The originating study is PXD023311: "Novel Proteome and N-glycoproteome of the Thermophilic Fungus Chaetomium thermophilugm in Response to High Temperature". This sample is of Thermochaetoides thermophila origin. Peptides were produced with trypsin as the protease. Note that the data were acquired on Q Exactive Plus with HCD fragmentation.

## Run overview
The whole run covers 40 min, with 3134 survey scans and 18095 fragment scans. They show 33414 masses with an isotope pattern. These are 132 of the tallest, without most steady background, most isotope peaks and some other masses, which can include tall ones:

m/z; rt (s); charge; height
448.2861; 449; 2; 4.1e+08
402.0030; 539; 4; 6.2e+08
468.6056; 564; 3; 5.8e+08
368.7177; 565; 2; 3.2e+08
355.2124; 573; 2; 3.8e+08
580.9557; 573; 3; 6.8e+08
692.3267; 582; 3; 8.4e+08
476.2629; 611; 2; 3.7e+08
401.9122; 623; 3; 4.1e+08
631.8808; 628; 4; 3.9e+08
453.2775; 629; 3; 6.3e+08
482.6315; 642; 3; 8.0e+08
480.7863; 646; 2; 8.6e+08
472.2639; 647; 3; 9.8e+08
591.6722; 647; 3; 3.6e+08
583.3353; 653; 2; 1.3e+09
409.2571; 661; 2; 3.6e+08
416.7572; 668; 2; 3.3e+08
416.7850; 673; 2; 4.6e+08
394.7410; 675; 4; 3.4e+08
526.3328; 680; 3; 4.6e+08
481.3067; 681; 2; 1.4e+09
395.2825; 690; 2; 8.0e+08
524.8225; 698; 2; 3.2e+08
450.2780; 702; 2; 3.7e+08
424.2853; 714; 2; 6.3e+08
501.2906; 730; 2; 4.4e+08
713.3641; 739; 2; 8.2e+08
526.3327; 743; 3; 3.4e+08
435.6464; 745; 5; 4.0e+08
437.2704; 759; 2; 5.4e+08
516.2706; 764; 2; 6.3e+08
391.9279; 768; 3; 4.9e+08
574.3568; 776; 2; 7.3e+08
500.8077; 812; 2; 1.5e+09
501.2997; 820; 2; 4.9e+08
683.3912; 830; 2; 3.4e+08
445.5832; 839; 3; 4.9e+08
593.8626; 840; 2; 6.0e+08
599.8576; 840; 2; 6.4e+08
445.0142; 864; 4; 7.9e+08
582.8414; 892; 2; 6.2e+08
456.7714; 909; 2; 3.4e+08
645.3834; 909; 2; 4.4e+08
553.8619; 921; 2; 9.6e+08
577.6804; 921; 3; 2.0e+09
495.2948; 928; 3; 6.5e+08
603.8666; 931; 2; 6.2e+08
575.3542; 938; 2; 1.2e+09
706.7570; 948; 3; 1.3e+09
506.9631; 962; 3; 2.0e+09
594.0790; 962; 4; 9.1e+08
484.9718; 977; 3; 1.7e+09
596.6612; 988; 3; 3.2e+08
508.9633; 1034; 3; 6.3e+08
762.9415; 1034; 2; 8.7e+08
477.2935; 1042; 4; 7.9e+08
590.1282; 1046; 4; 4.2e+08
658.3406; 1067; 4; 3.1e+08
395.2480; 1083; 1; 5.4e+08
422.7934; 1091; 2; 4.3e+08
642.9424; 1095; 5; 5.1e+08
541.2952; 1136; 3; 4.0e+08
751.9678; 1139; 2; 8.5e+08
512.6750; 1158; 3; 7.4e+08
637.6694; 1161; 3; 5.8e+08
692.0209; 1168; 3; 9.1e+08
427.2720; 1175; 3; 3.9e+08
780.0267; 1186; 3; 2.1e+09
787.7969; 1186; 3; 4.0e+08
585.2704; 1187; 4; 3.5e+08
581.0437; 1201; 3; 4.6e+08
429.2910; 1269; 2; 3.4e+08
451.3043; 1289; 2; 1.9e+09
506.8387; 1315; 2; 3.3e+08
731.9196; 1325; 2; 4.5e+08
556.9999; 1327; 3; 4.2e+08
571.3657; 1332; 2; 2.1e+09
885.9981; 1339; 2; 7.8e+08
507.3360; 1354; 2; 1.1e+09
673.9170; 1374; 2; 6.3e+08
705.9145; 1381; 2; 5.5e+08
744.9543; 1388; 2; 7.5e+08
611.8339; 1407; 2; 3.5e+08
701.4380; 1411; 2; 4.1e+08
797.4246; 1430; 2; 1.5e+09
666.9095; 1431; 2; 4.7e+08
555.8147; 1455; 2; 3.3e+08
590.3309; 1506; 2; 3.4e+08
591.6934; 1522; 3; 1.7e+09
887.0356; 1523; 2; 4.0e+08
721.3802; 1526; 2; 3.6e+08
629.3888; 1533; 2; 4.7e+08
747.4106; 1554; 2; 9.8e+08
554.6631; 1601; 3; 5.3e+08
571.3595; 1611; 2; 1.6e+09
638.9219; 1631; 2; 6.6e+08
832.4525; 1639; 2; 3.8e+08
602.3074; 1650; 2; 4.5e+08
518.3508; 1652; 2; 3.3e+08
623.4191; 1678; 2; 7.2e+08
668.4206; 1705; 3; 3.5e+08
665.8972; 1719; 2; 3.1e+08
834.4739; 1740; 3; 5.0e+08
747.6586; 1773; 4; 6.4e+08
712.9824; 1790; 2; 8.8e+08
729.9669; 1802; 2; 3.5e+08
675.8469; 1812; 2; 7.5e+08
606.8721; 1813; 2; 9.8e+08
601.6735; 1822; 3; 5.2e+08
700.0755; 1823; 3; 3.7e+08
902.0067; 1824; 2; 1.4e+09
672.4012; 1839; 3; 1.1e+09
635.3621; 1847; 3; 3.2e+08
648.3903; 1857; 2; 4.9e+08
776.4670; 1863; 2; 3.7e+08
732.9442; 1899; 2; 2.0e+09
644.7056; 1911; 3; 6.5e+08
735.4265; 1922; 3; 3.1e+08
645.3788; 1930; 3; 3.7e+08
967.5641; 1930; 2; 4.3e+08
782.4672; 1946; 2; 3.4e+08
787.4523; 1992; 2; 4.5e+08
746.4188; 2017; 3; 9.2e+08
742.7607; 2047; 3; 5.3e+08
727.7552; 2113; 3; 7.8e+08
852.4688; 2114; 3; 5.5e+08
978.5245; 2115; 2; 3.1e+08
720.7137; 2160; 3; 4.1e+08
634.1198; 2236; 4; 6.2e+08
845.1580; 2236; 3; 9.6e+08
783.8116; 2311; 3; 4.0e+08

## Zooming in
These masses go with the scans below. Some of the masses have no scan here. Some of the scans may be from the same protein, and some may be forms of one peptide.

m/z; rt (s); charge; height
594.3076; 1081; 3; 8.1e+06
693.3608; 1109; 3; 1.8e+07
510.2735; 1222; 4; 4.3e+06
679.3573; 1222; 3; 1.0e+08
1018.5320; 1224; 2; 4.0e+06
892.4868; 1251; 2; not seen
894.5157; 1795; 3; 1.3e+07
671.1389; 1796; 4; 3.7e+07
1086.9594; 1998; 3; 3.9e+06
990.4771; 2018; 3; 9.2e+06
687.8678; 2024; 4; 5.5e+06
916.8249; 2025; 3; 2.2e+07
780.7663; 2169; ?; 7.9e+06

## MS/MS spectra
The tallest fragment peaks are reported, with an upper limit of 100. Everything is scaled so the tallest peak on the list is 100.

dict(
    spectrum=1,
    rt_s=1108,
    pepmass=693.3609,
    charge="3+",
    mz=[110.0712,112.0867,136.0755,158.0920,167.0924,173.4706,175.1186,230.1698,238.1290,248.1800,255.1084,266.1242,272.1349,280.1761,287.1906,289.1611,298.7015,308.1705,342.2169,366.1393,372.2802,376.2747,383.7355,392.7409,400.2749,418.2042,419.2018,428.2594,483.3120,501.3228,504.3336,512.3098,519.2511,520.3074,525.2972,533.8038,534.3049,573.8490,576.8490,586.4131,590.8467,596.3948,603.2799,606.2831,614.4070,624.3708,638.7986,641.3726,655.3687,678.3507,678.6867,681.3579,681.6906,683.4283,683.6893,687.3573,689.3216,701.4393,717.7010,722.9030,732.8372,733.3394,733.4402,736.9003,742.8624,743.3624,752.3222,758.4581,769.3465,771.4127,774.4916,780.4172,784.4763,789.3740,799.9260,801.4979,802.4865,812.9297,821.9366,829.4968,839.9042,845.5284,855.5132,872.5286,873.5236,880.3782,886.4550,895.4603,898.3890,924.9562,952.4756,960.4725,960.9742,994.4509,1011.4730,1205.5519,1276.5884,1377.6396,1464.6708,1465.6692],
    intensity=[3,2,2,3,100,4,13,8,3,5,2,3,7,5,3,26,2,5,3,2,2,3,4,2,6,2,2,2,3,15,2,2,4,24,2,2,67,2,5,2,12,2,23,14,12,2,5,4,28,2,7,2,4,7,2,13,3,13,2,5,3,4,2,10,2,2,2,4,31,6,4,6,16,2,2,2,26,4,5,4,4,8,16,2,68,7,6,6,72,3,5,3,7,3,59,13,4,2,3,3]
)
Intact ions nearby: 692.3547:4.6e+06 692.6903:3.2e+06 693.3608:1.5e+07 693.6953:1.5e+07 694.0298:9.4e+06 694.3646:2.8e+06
Rank 1: [+229.1629]-GITISTAH[+57.0215]IEYSTENR
How sure: 90%
Protein: Elongation factor Tu (CTHT_0065730, G0SGB5, Chaetomium thermophilum)
Marked peaks:
ion	m/z
H immonium	110.0712
R-NH3 immonium	112.0867
Y immonium	136.0755
y1-NH3+	158.0920
y1+	175.1186
tag ion	230.1698
internal AH[+57.0215]-CO	238.1290
internal AH[+57.0215]	266.1242
y2-NH3+	272.1349
internal H[+57.0215]I-CO	280.1761
b1+	287.1906
y2+	289.1611
internal H[+57.0215]I	308.1705
a2+	372.2802
b2+	400.2749
y3+	418.2042
b3-H2O+	483.3120
b3+	501.3228
y4+	519.2511
b8-H2O++	525.2972
b8++	534.3049
a4+	586.4131
b9++	590.8467
b4-H2O+	596.3948
y9++	603.2799
y5+	606.2831
b4+	614.4070
y10++	638.7986
b10++	655.3687
b5-H2O+	683.4283
precursor-H2O+++	687.3573
y11++	689.3216
b5+	701.4393
y12++	732.8372
y12++ isotope	733.3394
b11++	736.9003
y6-NH3+	752.3222
y6+	769.3465
b12-H2O++	771.4127
a6+	774.4916
b12++	780.4172
b6-H2O+	784.4763
y13++	789.3740
b6+	802.4865
b13-H2O++	821.9366
y14++	839.9042
a7+	845.5284
b7-H2O+	855.5132
b7+	873.5236
y7-H2O+	880.3782
b14-H2O++	886.4550
b14++	895.4603
y7+	898.3890
b15++	952.4756
y8-NH3+	994.4509
y8+	1011.4730
y9+	1205.5519
y10+	1276.5884
y11+	1377.6396
y12+	1464.6708
y12+ isotope	1465.6692

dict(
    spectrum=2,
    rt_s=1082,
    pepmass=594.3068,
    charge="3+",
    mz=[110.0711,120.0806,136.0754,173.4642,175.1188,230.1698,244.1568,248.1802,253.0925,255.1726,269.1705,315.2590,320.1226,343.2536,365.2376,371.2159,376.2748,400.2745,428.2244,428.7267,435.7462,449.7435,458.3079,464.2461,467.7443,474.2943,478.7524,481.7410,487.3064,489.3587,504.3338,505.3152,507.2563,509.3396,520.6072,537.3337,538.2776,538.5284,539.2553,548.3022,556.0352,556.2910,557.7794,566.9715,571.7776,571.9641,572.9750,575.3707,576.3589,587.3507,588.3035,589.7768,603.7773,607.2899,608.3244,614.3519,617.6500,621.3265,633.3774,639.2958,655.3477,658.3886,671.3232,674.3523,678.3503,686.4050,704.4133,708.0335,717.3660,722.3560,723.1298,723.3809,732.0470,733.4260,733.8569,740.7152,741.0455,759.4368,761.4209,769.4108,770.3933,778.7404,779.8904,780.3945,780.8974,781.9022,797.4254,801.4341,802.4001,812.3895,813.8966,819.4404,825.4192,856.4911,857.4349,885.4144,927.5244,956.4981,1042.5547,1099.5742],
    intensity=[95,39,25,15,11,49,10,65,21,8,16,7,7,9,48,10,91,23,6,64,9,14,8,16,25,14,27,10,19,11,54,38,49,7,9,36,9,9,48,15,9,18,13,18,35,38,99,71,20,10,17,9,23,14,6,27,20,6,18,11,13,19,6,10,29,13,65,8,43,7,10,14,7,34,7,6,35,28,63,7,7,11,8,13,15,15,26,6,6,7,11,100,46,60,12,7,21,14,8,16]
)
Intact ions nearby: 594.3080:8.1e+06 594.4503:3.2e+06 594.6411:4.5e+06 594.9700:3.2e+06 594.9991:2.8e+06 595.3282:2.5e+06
Rank 1: [+229.1629]-LMM[+15.9949]GFHDEAQK[+229.1629]
How sure: 98%
Protein: V-type proton ATPase catalytic subunit A (CTHT_0027860, G0S792, Chaetomium thermophilum)
Marked peaks:
ion	m/z
H immonium	110.0711
F immonium	120.0806
tag ion	230.1698
y2-NH3++	244.1568
a1+	315.2590
b1+	343.2536
y1+	376.2748
b2+	474.2943
y6++	478.7524
b6++	481.7410
y2-NH3+	487.3064
y2+	504.3338
b7++	539.2553
precursor-CH4SO+++	572.9750
y3+	575.3707
precursor-H2O+++	588.3035
b8++	603.7773
b4-CH4SO+	614.3519
b3+	621.3265
b9++	639.2958
b4+	678.3503
y4-H2O+	686.4050
y4+	704.4133
b5-CH4SO+	761.4209
a5+	797.4254
y5-H2O+	801.4341
y5+	819.4404
b5+	825.4192
y6+	956.4981

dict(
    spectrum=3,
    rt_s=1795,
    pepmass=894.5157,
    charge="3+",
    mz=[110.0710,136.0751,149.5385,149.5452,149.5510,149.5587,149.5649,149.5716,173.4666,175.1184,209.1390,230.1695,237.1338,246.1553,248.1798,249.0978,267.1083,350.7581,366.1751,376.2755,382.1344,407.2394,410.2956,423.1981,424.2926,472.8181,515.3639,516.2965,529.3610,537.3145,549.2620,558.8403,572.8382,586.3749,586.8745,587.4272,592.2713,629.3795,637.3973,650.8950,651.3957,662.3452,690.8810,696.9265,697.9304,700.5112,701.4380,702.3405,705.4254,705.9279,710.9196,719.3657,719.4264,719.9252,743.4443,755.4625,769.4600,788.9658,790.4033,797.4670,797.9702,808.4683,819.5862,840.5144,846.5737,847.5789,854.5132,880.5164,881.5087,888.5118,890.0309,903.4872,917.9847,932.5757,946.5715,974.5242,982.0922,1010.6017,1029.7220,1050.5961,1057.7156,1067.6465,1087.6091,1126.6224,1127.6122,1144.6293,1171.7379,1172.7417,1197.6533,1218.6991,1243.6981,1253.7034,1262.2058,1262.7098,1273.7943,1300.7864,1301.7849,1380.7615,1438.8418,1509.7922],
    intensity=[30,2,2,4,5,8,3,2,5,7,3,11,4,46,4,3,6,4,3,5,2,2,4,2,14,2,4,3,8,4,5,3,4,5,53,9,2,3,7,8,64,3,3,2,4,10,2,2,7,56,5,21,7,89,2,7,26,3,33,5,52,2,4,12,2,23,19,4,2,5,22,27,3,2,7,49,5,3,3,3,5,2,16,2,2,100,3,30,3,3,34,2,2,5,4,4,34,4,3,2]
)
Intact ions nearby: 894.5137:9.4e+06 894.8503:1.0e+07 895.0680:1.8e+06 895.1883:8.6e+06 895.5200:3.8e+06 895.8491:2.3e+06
Rank 1: [+229.1629]-K[+229.1629]LFPIDEHVGIAIAGLTSDAR
How sure: 99%
Protein: Proteasome subunit alpha type (CTHT_0028210, G0S7I0, Chaetomium thermophilum)
Marked peaks:
ion	m/z
H immonium	110.0710
y1+	175.1184
internal HV-CO	209.1390
tag ion	230.1695
internal HV	237.1338
y2+	246.1553
internal EH-H2O	249.0978
internal EH	267.1083
b2++	350.7581
internal EHV	366.1751
internal DEH	382.1344
internal HVGI	407.2394
internal EHVG	423.1981
b3++	424.2926
b4++	472.8181
b5++	529.3610
y5+	549.2620
b6++	586.8745
b1+	587.4272
internal PIDEH	592.2713
b7++	651.3957
y6+	662.3452
y14++	690.8810
b2+	700.5112
y7-NH3+	702.3405
b8-H2O++	710.9196
y7+	719.3657
b8++	719.9252
b9++	769.4600
b10-H2O++	788.9658
y8+	790.4033
b10++	797.9702
a3+	819.5862
b3+	847.5789
b11++	854.5132
b12-NH3++	881.5087
precursor-H2O+++	888.5118
b12++	890.0309
y9+	903.4872
y18++	917.9847
b13++	946.5715
y10+	974.5242
b14++	982.0922
b15++	1010.6017
a5+	1029.7220
b5+	1057.7156
y11+	1087.6091
y12-H2O+	1126.6224
y12-NH3+	1127.6122
y12+	1144.6293
b6+	1172.7417
b19++	1218.6991
y13+	1243.6981
a7+	1273.7943
b7+	1301.7849
y14+	1380.7615
b8+	1438.8418
y15+	1509.7922

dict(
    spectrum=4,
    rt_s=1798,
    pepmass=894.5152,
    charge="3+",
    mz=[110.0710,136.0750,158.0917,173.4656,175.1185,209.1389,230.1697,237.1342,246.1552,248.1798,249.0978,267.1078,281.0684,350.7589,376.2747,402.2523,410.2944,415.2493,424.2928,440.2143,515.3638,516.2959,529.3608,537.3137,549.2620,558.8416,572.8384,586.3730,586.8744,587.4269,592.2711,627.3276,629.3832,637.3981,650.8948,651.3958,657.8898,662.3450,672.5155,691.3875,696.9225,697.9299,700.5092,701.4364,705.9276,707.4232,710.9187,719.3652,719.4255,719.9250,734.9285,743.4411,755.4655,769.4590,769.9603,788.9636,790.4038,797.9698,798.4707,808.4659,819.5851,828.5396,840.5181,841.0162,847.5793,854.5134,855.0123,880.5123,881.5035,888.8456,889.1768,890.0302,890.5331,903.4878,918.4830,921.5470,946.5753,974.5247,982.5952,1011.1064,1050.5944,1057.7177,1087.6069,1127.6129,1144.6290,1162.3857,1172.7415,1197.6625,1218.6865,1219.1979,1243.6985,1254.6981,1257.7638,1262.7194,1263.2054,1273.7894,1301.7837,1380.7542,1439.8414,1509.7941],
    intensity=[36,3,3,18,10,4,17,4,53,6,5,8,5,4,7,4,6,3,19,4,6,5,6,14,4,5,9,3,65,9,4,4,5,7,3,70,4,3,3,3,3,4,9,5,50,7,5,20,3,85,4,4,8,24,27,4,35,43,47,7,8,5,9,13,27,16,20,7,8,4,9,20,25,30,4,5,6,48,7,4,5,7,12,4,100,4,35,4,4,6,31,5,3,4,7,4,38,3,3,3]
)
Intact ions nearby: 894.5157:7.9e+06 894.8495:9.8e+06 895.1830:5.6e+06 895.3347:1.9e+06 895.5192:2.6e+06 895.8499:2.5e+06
The same precursor as scan 3 and at about the same time. Shared peaks include scan 3's y8+, y9+, y10+, y11+, y12+, y13+, y14+ and y15+.
Rank 1: [+229.1629]-K[+229.1629]LFPIDEHVGIAIAGLTSDAR
How sure: 99%
Protein: Proteasome subunit alpha type (CTHT_0028210, G0S7I0, Chaetomium thermophilum)
Marked peaks:
ion	m/z
H immonium	110.0710
y1-NH3+	158.0917
y1+	175.1185
internal HV-CO	209.1389
tag ion	230.1697
internal HV	237.1342
y2+	246.1552
internal EH-H2O	249.0978
internal EH	267.1078
b2++	350.7589
b3++	424.2928
b5++	529.3608
y5+	549.2620
b6++	586.8744
b1+	587.4269
internal PIDEH	592.2711
b7++	651.3958
y6+	662.3450
a2+	672.5155
b2+	700.5092
b8-H2O++	710.9187
y7+	719.3652
b8++	719.9250
b9++	769.4590
b9++ isotope	769.9603
b10-H2O++	788.9636
y8+	790.4038
b10++	797.9698
b10++ isotope	798.4707
a3+	819.5851
b3+	847.5793
b11++	854.5134
b11++ isotope	855.0123
precursor-NH3+++	888.8456
precursor-NH3+++ isotope	889.1768
b12++	890.0302
b12++ isotope	890.5331
y9+	903.4878
b13++	946.5753
y10+	974.5247
b5+	1057.7177
y11+	1087.6069
y12-NH3+	1127.6129
y12+	1144.6290
b6+	1172.7415
b19++	1218.6865
b19++ isotope	1219.1979
y13+	1243.6985
a7+	1273.7894
b7+	1301.7837
y14+	1380.7542
y15+	1509.7941

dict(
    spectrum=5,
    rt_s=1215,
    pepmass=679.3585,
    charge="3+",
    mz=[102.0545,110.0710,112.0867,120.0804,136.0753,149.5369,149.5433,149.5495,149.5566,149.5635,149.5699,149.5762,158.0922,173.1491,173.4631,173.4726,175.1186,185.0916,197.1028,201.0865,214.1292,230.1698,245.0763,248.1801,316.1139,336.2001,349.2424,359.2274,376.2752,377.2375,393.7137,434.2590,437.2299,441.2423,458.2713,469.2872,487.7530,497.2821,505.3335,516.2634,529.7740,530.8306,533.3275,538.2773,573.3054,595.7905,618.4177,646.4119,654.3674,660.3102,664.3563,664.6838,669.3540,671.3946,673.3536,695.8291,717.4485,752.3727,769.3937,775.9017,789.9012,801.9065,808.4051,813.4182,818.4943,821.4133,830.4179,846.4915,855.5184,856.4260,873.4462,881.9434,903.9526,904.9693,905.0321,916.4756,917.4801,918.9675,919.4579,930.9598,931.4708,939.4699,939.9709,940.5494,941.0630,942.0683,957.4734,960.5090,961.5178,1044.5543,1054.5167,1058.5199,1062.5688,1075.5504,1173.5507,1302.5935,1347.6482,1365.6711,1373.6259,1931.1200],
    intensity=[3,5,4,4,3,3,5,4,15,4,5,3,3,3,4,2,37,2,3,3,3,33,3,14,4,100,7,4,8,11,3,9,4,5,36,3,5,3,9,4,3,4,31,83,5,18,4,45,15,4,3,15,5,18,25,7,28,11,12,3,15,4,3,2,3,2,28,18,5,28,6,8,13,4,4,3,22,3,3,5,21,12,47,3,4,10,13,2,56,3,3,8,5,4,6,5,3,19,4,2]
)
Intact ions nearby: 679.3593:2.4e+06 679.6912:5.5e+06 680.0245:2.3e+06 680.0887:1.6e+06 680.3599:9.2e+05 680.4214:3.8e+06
Rank 1: [+229.1629]-FGVLAEDTTSDGRPSVR
How sure: 99%
Protein: Endo-1,3(4)-beta-glucanase-like protein (CTHT_0052110, G0SDK5, Chaetomium thermophilum)
Marked peaks:
ion	m/z
E immonium	102.0545
R-NH3 immonium	112.0867
F immonium	120.0804
y1-NH3+	158.0922
y1+	175.1186
internal PS	185.0916
internal AE	201.0865
internal GR	214.1292
tag ion	230.1698
internal ED	245.0763
internal AED	316.1139
y6++	336.2001
a1+	349.2424
b1+	377.2375
y7++	393.7137
b2+	434.2590
y8++	437.2299
y4-NH3+	441.2423
y4+	458.2713
y9++	487.7530
a3+	505.3335
b3+	533.3275
y10++	538.2773
y11++	595.7905
a4+	618.4177
b4+	646.4119
y6-NH3+	654.3674
y12++	660.3102
y6+	671.3946
precursor-H2O+++	673.3536
y13++	695.8291
b5+	717.4485
y14++	752.3727
y7-NH3+	769.3937
b13++	789.9012
y15++	801.9065
a6+	818.4943
y16-H2O++	821.4133
y16++	830.4179
b6+	846.4915
y8-NH3+	856.4260
y8+	873.4462
b15++	881.9434
b16++	931.4708
y9-NH3+	957.4734
b7+	961.5178
b8-H2O+	1044.5543
y10-NH3+	1058.5199
b8+	1062.5688
y10+	1075.5504
y11-NH3+	1173.5507
y12-NH3+	1302.5935
b11+	1365.6711
y13-NH3+	1373.6259

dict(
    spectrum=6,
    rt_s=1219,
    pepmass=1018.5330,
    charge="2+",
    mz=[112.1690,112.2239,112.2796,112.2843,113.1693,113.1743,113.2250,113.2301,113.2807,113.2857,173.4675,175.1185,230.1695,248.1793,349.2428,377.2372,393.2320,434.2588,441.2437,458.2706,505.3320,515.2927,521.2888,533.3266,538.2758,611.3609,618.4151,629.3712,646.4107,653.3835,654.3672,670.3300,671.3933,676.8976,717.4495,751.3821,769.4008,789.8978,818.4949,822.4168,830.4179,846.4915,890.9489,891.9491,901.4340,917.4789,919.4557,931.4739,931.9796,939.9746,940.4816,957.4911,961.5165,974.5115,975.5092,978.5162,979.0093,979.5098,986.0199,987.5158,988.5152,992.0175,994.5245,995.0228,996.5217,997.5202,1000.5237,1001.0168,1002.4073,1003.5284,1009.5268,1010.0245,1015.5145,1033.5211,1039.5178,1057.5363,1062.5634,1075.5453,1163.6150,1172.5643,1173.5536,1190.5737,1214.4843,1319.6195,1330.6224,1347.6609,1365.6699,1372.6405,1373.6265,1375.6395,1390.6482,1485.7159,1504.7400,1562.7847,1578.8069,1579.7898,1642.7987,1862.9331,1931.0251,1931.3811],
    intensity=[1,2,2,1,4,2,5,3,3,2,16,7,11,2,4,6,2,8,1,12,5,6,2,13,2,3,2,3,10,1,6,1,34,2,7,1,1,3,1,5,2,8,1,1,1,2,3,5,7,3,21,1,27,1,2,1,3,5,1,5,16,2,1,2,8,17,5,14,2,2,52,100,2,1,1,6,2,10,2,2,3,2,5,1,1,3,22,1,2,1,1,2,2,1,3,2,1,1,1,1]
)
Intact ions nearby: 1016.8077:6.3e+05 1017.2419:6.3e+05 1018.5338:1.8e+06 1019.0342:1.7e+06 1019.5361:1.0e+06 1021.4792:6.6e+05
The same neutral mass as scan 5, in a different charge state and at about the same time. The peaks in common include that scan's b13++, b16++, y1+, y4+, y6+, y10+, y10++ and y16++.
Rank 1: [+229.1629]-FGVLAEDTTSDGRPSVR
How sure: 99%
Protein: Endo-1,3(4)-beta-glucanase-like protein (CTHT_0052110, G0SDK5, Chaetomium thermophilum)
Marked peaks:
ion	m/z
y1+	175.1185
tag ion	230.1695
a1+	349.2428
b1+	377.2372
b2+	434.2588
y4-NH3+	441.2437
y4+	458.2706
a3+	505.3320
b3+	533.3266
y10++	538.2758
a4+	618.4151
b4+	646.4107
y6-H2O+	653.3835
y6-NH3+	654.3672
y6+	671.3933
b5+	717.4495
b13++	789.8978
a6+	818.4949
y16++	830.4179
b6+	846.4915
b16++	931.4739
b16++ isotope	931.9796
b7+	961.5165
precursor-H2O++	1009.5268
precursor-NH3++	1010.0245
y10-H2O+	1057.5363
b8+	1062.5634
y10+	1075.5453
b9+	1163.6150
y11-H2O+	1172.5643
y11-NH3+	1173.5536
y11+	1190.5737
y12+	1319.6195
b11-H2O+	1347.6609
b11+	1365.6699
y13-H2O+	1372.6405
y13-NH3+	1373.6265
y13+	1390.6482
y14-H2O+	1485.7159
y16-NH3+	1642.7987

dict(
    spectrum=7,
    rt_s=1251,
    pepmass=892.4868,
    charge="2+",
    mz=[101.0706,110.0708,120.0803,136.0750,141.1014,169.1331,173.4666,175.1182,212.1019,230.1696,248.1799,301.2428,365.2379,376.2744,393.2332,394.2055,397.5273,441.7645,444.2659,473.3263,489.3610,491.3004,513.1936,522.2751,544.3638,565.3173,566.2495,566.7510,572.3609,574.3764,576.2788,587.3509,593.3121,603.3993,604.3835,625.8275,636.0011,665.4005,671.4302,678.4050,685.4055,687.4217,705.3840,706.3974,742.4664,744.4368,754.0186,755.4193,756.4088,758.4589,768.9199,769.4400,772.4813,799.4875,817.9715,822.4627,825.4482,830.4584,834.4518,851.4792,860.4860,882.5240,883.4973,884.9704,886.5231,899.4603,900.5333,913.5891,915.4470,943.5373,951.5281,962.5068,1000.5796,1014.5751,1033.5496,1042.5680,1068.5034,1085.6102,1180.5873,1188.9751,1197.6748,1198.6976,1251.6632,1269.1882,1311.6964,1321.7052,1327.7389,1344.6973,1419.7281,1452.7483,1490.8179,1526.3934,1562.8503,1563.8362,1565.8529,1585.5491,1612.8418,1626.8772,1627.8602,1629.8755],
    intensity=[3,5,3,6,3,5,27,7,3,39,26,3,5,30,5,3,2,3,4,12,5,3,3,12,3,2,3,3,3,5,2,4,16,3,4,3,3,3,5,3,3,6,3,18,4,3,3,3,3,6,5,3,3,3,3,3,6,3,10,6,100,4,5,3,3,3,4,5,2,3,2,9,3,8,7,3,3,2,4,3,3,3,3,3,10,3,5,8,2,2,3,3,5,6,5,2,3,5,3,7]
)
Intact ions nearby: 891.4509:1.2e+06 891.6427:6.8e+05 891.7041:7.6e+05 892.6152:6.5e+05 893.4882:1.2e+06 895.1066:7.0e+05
Rank 1: [+229.1629]-YEAIQQAM[+15.9949]LDK[+229.1629]
How sure: 99%
Protein: V-type proton ATPase catalytic subunit A (CTHT_0027860, G0S792, Chaetomium thermophilum)
Marked peaks:
ion	m/z
Q immonium	101.0706
Y immonium	136.0750
tag ion	230.1696
a1+	365.2379
y1+	376.2744
b1+	393.2332
y2+	491.3004
b2+	522.2751
a3+	565.3173
y3-NH3+	587.3509
b3+	593.3121
y3+	604.3835
a4+	678.4050
y4-CH4SO+	687.4217
b4+	706.3974
y5-CH4SO+	758.4589
y5+	822.4627
b5+	834.4518
precursor-CH4SO++	860.4860
y6-CH4SO+	886.5231
b6+	962.5068
y7-CH4SO+	1014.5751
b7+	1033.5496
b8+	1180.5873
y9-CH4SO+	1198.6976
y10-CH4SO+	1327.7389
b10-CH4SO+	1344.6973

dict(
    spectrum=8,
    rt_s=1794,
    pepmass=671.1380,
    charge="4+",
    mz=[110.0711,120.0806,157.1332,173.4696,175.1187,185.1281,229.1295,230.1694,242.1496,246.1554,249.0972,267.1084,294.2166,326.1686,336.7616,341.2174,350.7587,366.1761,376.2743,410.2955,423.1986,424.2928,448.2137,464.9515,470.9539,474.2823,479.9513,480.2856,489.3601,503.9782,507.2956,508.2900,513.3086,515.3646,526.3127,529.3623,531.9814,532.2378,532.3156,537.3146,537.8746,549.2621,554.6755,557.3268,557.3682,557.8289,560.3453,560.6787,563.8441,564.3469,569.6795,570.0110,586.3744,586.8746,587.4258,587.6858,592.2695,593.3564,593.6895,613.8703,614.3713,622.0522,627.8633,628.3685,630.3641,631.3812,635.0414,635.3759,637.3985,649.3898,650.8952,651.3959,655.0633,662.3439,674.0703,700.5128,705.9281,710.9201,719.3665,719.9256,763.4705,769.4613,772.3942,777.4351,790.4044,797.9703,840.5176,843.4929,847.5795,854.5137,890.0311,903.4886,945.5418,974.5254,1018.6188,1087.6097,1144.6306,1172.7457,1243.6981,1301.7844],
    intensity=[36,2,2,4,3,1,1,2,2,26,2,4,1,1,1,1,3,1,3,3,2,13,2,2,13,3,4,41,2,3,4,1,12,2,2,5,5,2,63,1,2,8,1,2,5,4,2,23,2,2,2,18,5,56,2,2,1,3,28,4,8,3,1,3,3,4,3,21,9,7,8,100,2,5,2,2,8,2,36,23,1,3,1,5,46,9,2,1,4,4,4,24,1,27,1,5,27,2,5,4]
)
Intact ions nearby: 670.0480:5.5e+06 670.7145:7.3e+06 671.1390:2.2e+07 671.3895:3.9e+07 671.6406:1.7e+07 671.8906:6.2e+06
The same neutral mass as scan 4, in a different charge state and at about the same time. The peaks in common include scan 4's y6+, y7+, y8+, y9+, y10+, y11+, y12+ and y13+.
Rank 1: [+229.1629]-K[+229.1629]LFPIDEHVGIAIAGLTSDAR
How sure: 99%
Protein: Proteasome subunit alpha type (CTHT_0028210, G0S7I0, Chaetomium thermophilum)
Marked peaks:
ion	m/z
H immonium	110.0711
F immonium	120.0806
internal IA-CO	157.1332
y1+	175.1187
internal IA	185.1281
y2-NH3+	229.1295
tag ion	230.1694
internal GIA	242.1496
y2+	246.1554
internal EH-H2O	249.0972
internal EH	267.1084
b1++	294.2166
internal PID	326.1686
internal VGIA	341.2174
b2++	350.7587
internal EHV	366.1761
internal EHVG	423.1986
b3++	424.2928
y4+	448.2137
b8+++	480.2856
b9+++	513.3086
b5++	529.3623
y5-NH3+	532.2378
b10+++	532.3156
y5+	549.2621
b11+++	570.0110
b6++	586.8746
b1+	587.4258
internal PIDEH	592.2695
b12+++	593.6895
b13+++	631.3812
b7++	651.3959
b14+++	655.0633
y6+	662.3439
b15+++	674.0703
b2+	700.5128
b8-H2O++	710.9201
y7+	719.3665
b8++	719.9256
b9++	769.4613
y8-H2O+	772.3942
y8+	790.4044
b10++	797.9703
b3+	847.5795
b11++	854.5137
b12++	890.0311
y9+	903.4886
y10+	974.5254
y11+	1087.6097
y12+	1144.6306
b6+	1172.7457
y13+	1243.6981
b7+	1301.7844

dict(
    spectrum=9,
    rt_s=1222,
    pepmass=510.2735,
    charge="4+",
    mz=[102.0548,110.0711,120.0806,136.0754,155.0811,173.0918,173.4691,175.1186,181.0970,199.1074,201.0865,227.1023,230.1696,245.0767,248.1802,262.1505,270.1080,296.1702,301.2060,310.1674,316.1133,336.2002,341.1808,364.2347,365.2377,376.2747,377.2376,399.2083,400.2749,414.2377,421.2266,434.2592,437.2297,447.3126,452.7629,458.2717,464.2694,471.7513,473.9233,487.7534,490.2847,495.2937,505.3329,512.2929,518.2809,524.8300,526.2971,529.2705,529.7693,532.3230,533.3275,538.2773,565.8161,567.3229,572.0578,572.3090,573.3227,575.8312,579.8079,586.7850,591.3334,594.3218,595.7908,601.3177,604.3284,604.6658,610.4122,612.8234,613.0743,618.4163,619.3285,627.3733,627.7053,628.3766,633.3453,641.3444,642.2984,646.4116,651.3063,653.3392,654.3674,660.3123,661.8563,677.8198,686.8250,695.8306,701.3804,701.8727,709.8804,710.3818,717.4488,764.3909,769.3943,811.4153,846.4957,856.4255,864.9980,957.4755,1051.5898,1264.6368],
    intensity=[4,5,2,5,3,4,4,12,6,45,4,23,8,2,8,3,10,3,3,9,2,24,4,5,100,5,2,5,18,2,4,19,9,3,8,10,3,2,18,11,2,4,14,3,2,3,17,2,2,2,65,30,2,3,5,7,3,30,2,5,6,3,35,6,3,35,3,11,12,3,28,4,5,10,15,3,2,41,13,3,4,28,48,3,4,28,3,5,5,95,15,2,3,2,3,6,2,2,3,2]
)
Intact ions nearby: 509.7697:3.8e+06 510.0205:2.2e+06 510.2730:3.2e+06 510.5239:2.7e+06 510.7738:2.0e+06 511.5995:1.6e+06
Rank 1: [+229.1629]-FGVLAEDTTSDGRPSVR at M+2
How sure: 99%
Protein: Endo-1,3(4)-beta-glucanase-like protein (CTHT_0052110, G0SDK5, Chaetomium thermophilum)
Marked peaks:
ion	m/z
E immonium	102.0548
F immonium	120.0806
y1+	175.1186
tag ion	230.1696
internal AED	316.1133
y6++	336.2002
b1+	377.2376
b2+	434.2592
y8++	437.2297
y4+	458.2717
y9++	487.7534
a3+	505.3329
y10-H2O++	529.2705
y10-NH3++	529.7693
b3+	533.3275
y10++	538.2773
y11-H2O++	586.7850
y11++	595.7908
a4+	618.4163
b4+	646.4116
y12-H2O++	651.3063
y6-NH3+	654.3674
y12++	660.3123
y13-H2O++	686.8250
y13++	695.8306
b5+	717.4488
y7-NH3+	769.3943
b6+	846.4957
y8-NH3+	856.4255
y9-NH3+	957.4755

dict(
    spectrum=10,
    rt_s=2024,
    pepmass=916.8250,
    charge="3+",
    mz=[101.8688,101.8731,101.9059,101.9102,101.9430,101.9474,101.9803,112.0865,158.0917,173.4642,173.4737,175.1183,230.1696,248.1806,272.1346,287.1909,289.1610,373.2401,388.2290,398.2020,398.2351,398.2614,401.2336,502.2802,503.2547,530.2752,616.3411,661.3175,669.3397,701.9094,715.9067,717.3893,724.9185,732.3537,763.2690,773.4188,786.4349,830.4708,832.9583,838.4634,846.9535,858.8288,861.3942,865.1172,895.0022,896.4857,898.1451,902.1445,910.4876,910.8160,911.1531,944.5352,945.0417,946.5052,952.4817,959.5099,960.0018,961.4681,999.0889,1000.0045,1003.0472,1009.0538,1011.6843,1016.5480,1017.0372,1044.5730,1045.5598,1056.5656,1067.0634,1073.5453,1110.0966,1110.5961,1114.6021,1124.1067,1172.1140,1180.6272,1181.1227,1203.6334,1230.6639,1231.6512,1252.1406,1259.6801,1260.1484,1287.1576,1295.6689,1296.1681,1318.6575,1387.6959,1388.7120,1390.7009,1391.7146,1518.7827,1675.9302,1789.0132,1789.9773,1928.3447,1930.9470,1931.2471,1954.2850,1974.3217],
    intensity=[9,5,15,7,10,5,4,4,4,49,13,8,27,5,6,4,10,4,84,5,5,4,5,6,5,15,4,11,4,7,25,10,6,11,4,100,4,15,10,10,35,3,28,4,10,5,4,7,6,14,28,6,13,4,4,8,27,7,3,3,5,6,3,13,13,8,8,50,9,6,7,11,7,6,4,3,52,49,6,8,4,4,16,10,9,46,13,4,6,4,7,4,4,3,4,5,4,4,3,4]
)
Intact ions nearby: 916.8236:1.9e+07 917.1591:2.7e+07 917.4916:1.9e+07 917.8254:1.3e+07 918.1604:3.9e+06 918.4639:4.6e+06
Rank 1: [+229.1629]-GNEMAEVLK[+229.1629]DFPELTIDVGGR
How sure: 99%
Protein: V-type proton ATPase catalytic subunit A (CTHT_0027860, G0S792, Chaetomium thermophilum)
Marked peaks:
ion	m/z
R-NH3 immonium	112.0865
y1-NH3+	158.0917
y1+	175.1183
tag ion	230.1696
y3-NH3+	272.1346
b1+	287.1909
y3+	289.1610
a2+	373.2401
y4+	388.2290
b2+	401.2336
a3+	502.2802
y5+	503.2547
b3+	530.2752
y6+	616.3411
b4+	661.3175
internal PELTID	669.3397
b9++	715.9067
y7+	717.3893
b5+	732.3537
b10++	773.4188
y8+	830.4708
y13++	838.4634
b11++	846.9535
b6+	861.3942
y14++	895.0022
precursor-H2O+++	910.8160
precursor-NH3+++	911.1531
y15++	944.5352
y15++ isotope	945.0417
y9+	959.5099
b13++	960.0018
y16++	1009.0538
b14++	1016.5480
y17++	1044.5730
y10+	1056.5656
b15++	1067.0634
b8+	1073.5453
y18++	1110.0966
y18++ isotope	1110.5961
b16-H2O++	1114.6021
b17-H2O++	1172.1140
b17++	1181.1227
y11+	1203.6334
b18++	1230.6639
y20++	1231.6512
y12+	1318.6575
y13+	1675.9302
y14+	1789.0132

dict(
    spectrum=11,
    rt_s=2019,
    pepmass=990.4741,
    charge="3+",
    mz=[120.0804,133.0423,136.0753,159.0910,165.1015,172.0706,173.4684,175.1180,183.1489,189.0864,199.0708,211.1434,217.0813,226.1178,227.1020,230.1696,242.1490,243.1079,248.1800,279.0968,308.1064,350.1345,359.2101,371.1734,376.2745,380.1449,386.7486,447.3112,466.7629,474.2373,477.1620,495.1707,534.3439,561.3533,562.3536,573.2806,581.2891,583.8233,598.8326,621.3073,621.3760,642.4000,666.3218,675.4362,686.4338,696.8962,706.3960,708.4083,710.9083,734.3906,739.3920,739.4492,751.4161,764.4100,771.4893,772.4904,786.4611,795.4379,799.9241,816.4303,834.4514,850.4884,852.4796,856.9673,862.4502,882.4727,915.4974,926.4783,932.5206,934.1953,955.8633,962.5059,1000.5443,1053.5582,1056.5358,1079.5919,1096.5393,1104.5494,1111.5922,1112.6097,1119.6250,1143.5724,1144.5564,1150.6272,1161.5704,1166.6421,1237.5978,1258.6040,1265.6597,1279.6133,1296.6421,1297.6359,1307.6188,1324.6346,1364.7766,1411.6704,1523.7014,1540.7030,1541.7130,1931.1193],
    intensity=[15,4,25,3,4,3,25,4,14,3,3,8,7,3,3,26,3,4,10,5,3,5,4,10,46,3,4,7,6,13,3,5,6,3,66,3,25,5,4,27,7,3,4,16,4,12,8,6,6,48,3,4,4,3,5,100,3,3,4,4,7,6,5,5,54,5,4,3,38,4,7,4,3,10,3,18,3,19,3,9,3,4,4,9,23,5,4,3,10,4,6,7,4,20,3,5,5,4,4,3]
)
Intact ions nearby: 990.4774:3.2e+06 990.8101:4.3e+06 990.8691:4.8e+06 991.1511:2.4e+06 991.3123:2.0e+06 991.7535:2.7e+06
Rank 1: [+229.1629]-EDFLQQNGYSEYDAFC[+57.0215]PIWK[+229.1629] at M+1
How sure: 99%
Protein: V-type proton ATPase catalytic subunit A (CTHT_0027860, G0S792, Chaetomium thermophilum)
Marked peaks:
ion	m/z
F immonium	120.0804
C(cam) immonium	133.0423
Y immonium	136.0753
W immonium	159.0910
internal NG	172.0706
internal PI-CO	183.1489
internal SE-CO	189.0864
internal SE-H2O	199.0708
internal PI	211.1434
internal SE	217.0813
tag ion	230.1696
internal LQ	242.1490
internal QN	243.1079
internal YD	279.0968
internal FC[+57.0215]	308.1064
internal YDA	350.1345
b1+	359.2101
internal C[+57.0215]PI	371.1734
y1+	376.2745
internal YSE	380.1449
y4++	386.7486
y5++	466.7629
b2+	474.2373
internal SEYD	495.1707
y2+	562.3536
b3+	621.3073
y3+	675.4362
a4+	706.3960
b4+	734.3906
y4+	772.4904
a5+	834.4514
b5+	862.4502
y5-NH3+	915.4974
y5+	932.5206
y6+	1079.5919
b7+	1104.5494
y7+	1150.6272
b8+	1161.5704
y8+	1265.6597
a9+	1296.6421
a9+ isotope	1297.6359
b9-NH3+	1307.6188
b9+	1324.6346
b10+	1411.6704
b11+	1540.7030
b11+ isotope	1541.7130

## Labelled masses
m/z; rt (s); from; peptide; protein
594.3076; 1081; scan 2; [+229.1629]-LMM[+15.9949]GFHDEAQK[+229.1629]; V-type proton ATPase catalytic subunit A (G0S792)
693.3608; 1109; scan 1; [+229.1629]-GITISTAH[+57.0215]IEYSTENR; Elongation factor Tu (G0SGB5)
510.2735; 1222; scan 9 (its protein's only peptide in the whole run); [+229.1629]-FGVLAEDTTSDGRPSVR at M+2; Endo-1,3(4)-beta-glucanase-like protein (G0SDK5) (rests on one peptide)
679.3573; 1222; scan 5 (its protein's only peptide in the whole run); [+229.1629]-FGVLAEDTTSDGRPSVR; Endo-1,3(4)-beta-glucanase-like protein (G0SDK5) (rests on one peptide)
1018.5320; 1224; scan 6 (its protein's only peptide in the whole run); [+229.1629]-FGVLAEDTTSDGRPSVR; Endo-1,3(4)-beta-glucanase-like protein (G0SDK5) (rests on one peptide)
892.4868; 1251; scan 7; [+229.1629]-YEAIQQAM[+15.9949]LDK[+229.1629]; V-type proton ATPase catalytic subunit A (G0S792)
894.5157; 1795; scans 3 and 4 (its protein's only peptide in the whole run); [+229.1629]-K[+229.1629]LFPIDEHVGIAIAGLTSDAR; Proteasome subunit alpha type (G0S7I0) (rests on one peptide)
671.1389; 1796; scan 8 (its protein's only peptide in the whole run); [+229.1629]-K[+229.1629]LFPIDEHVGIAIAGLTSDAR; Proteasome subunit alpha type (G0S7I0) (rests on one peptide)
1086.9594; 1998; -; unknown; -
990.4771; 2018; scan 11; [+229.1629]-EDFLQQNGYSEYDAFC[+57.0215]PIWK[+229.1629] at M+1; V-type proton ATPase catalytic subunit A (G0S792)
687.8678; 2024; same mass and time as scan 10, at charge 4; [+229.1629]-GNEMAEVLK[+229.1629]DFPELTIDVGGR; V-type proton ATPase catalytic subunit A (G0S792)
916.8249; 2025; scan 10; [+229.1629]-GNEMAEVLK[+229.1629]DFPELTIDVGGR; V-type proton ATPase catalytic subunit A (G0S792)
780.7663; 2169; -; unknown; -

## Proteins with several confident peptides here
- Scans 2, 7, 10 and 11: 4 peptides of V-type proton ATPase catalytic subunit A (CTHT_0027860, G0S792, Chaetomium thermophilum). These scans cover residues 479-499, 715-734, 741-751 and 792-802 of its 809 residues.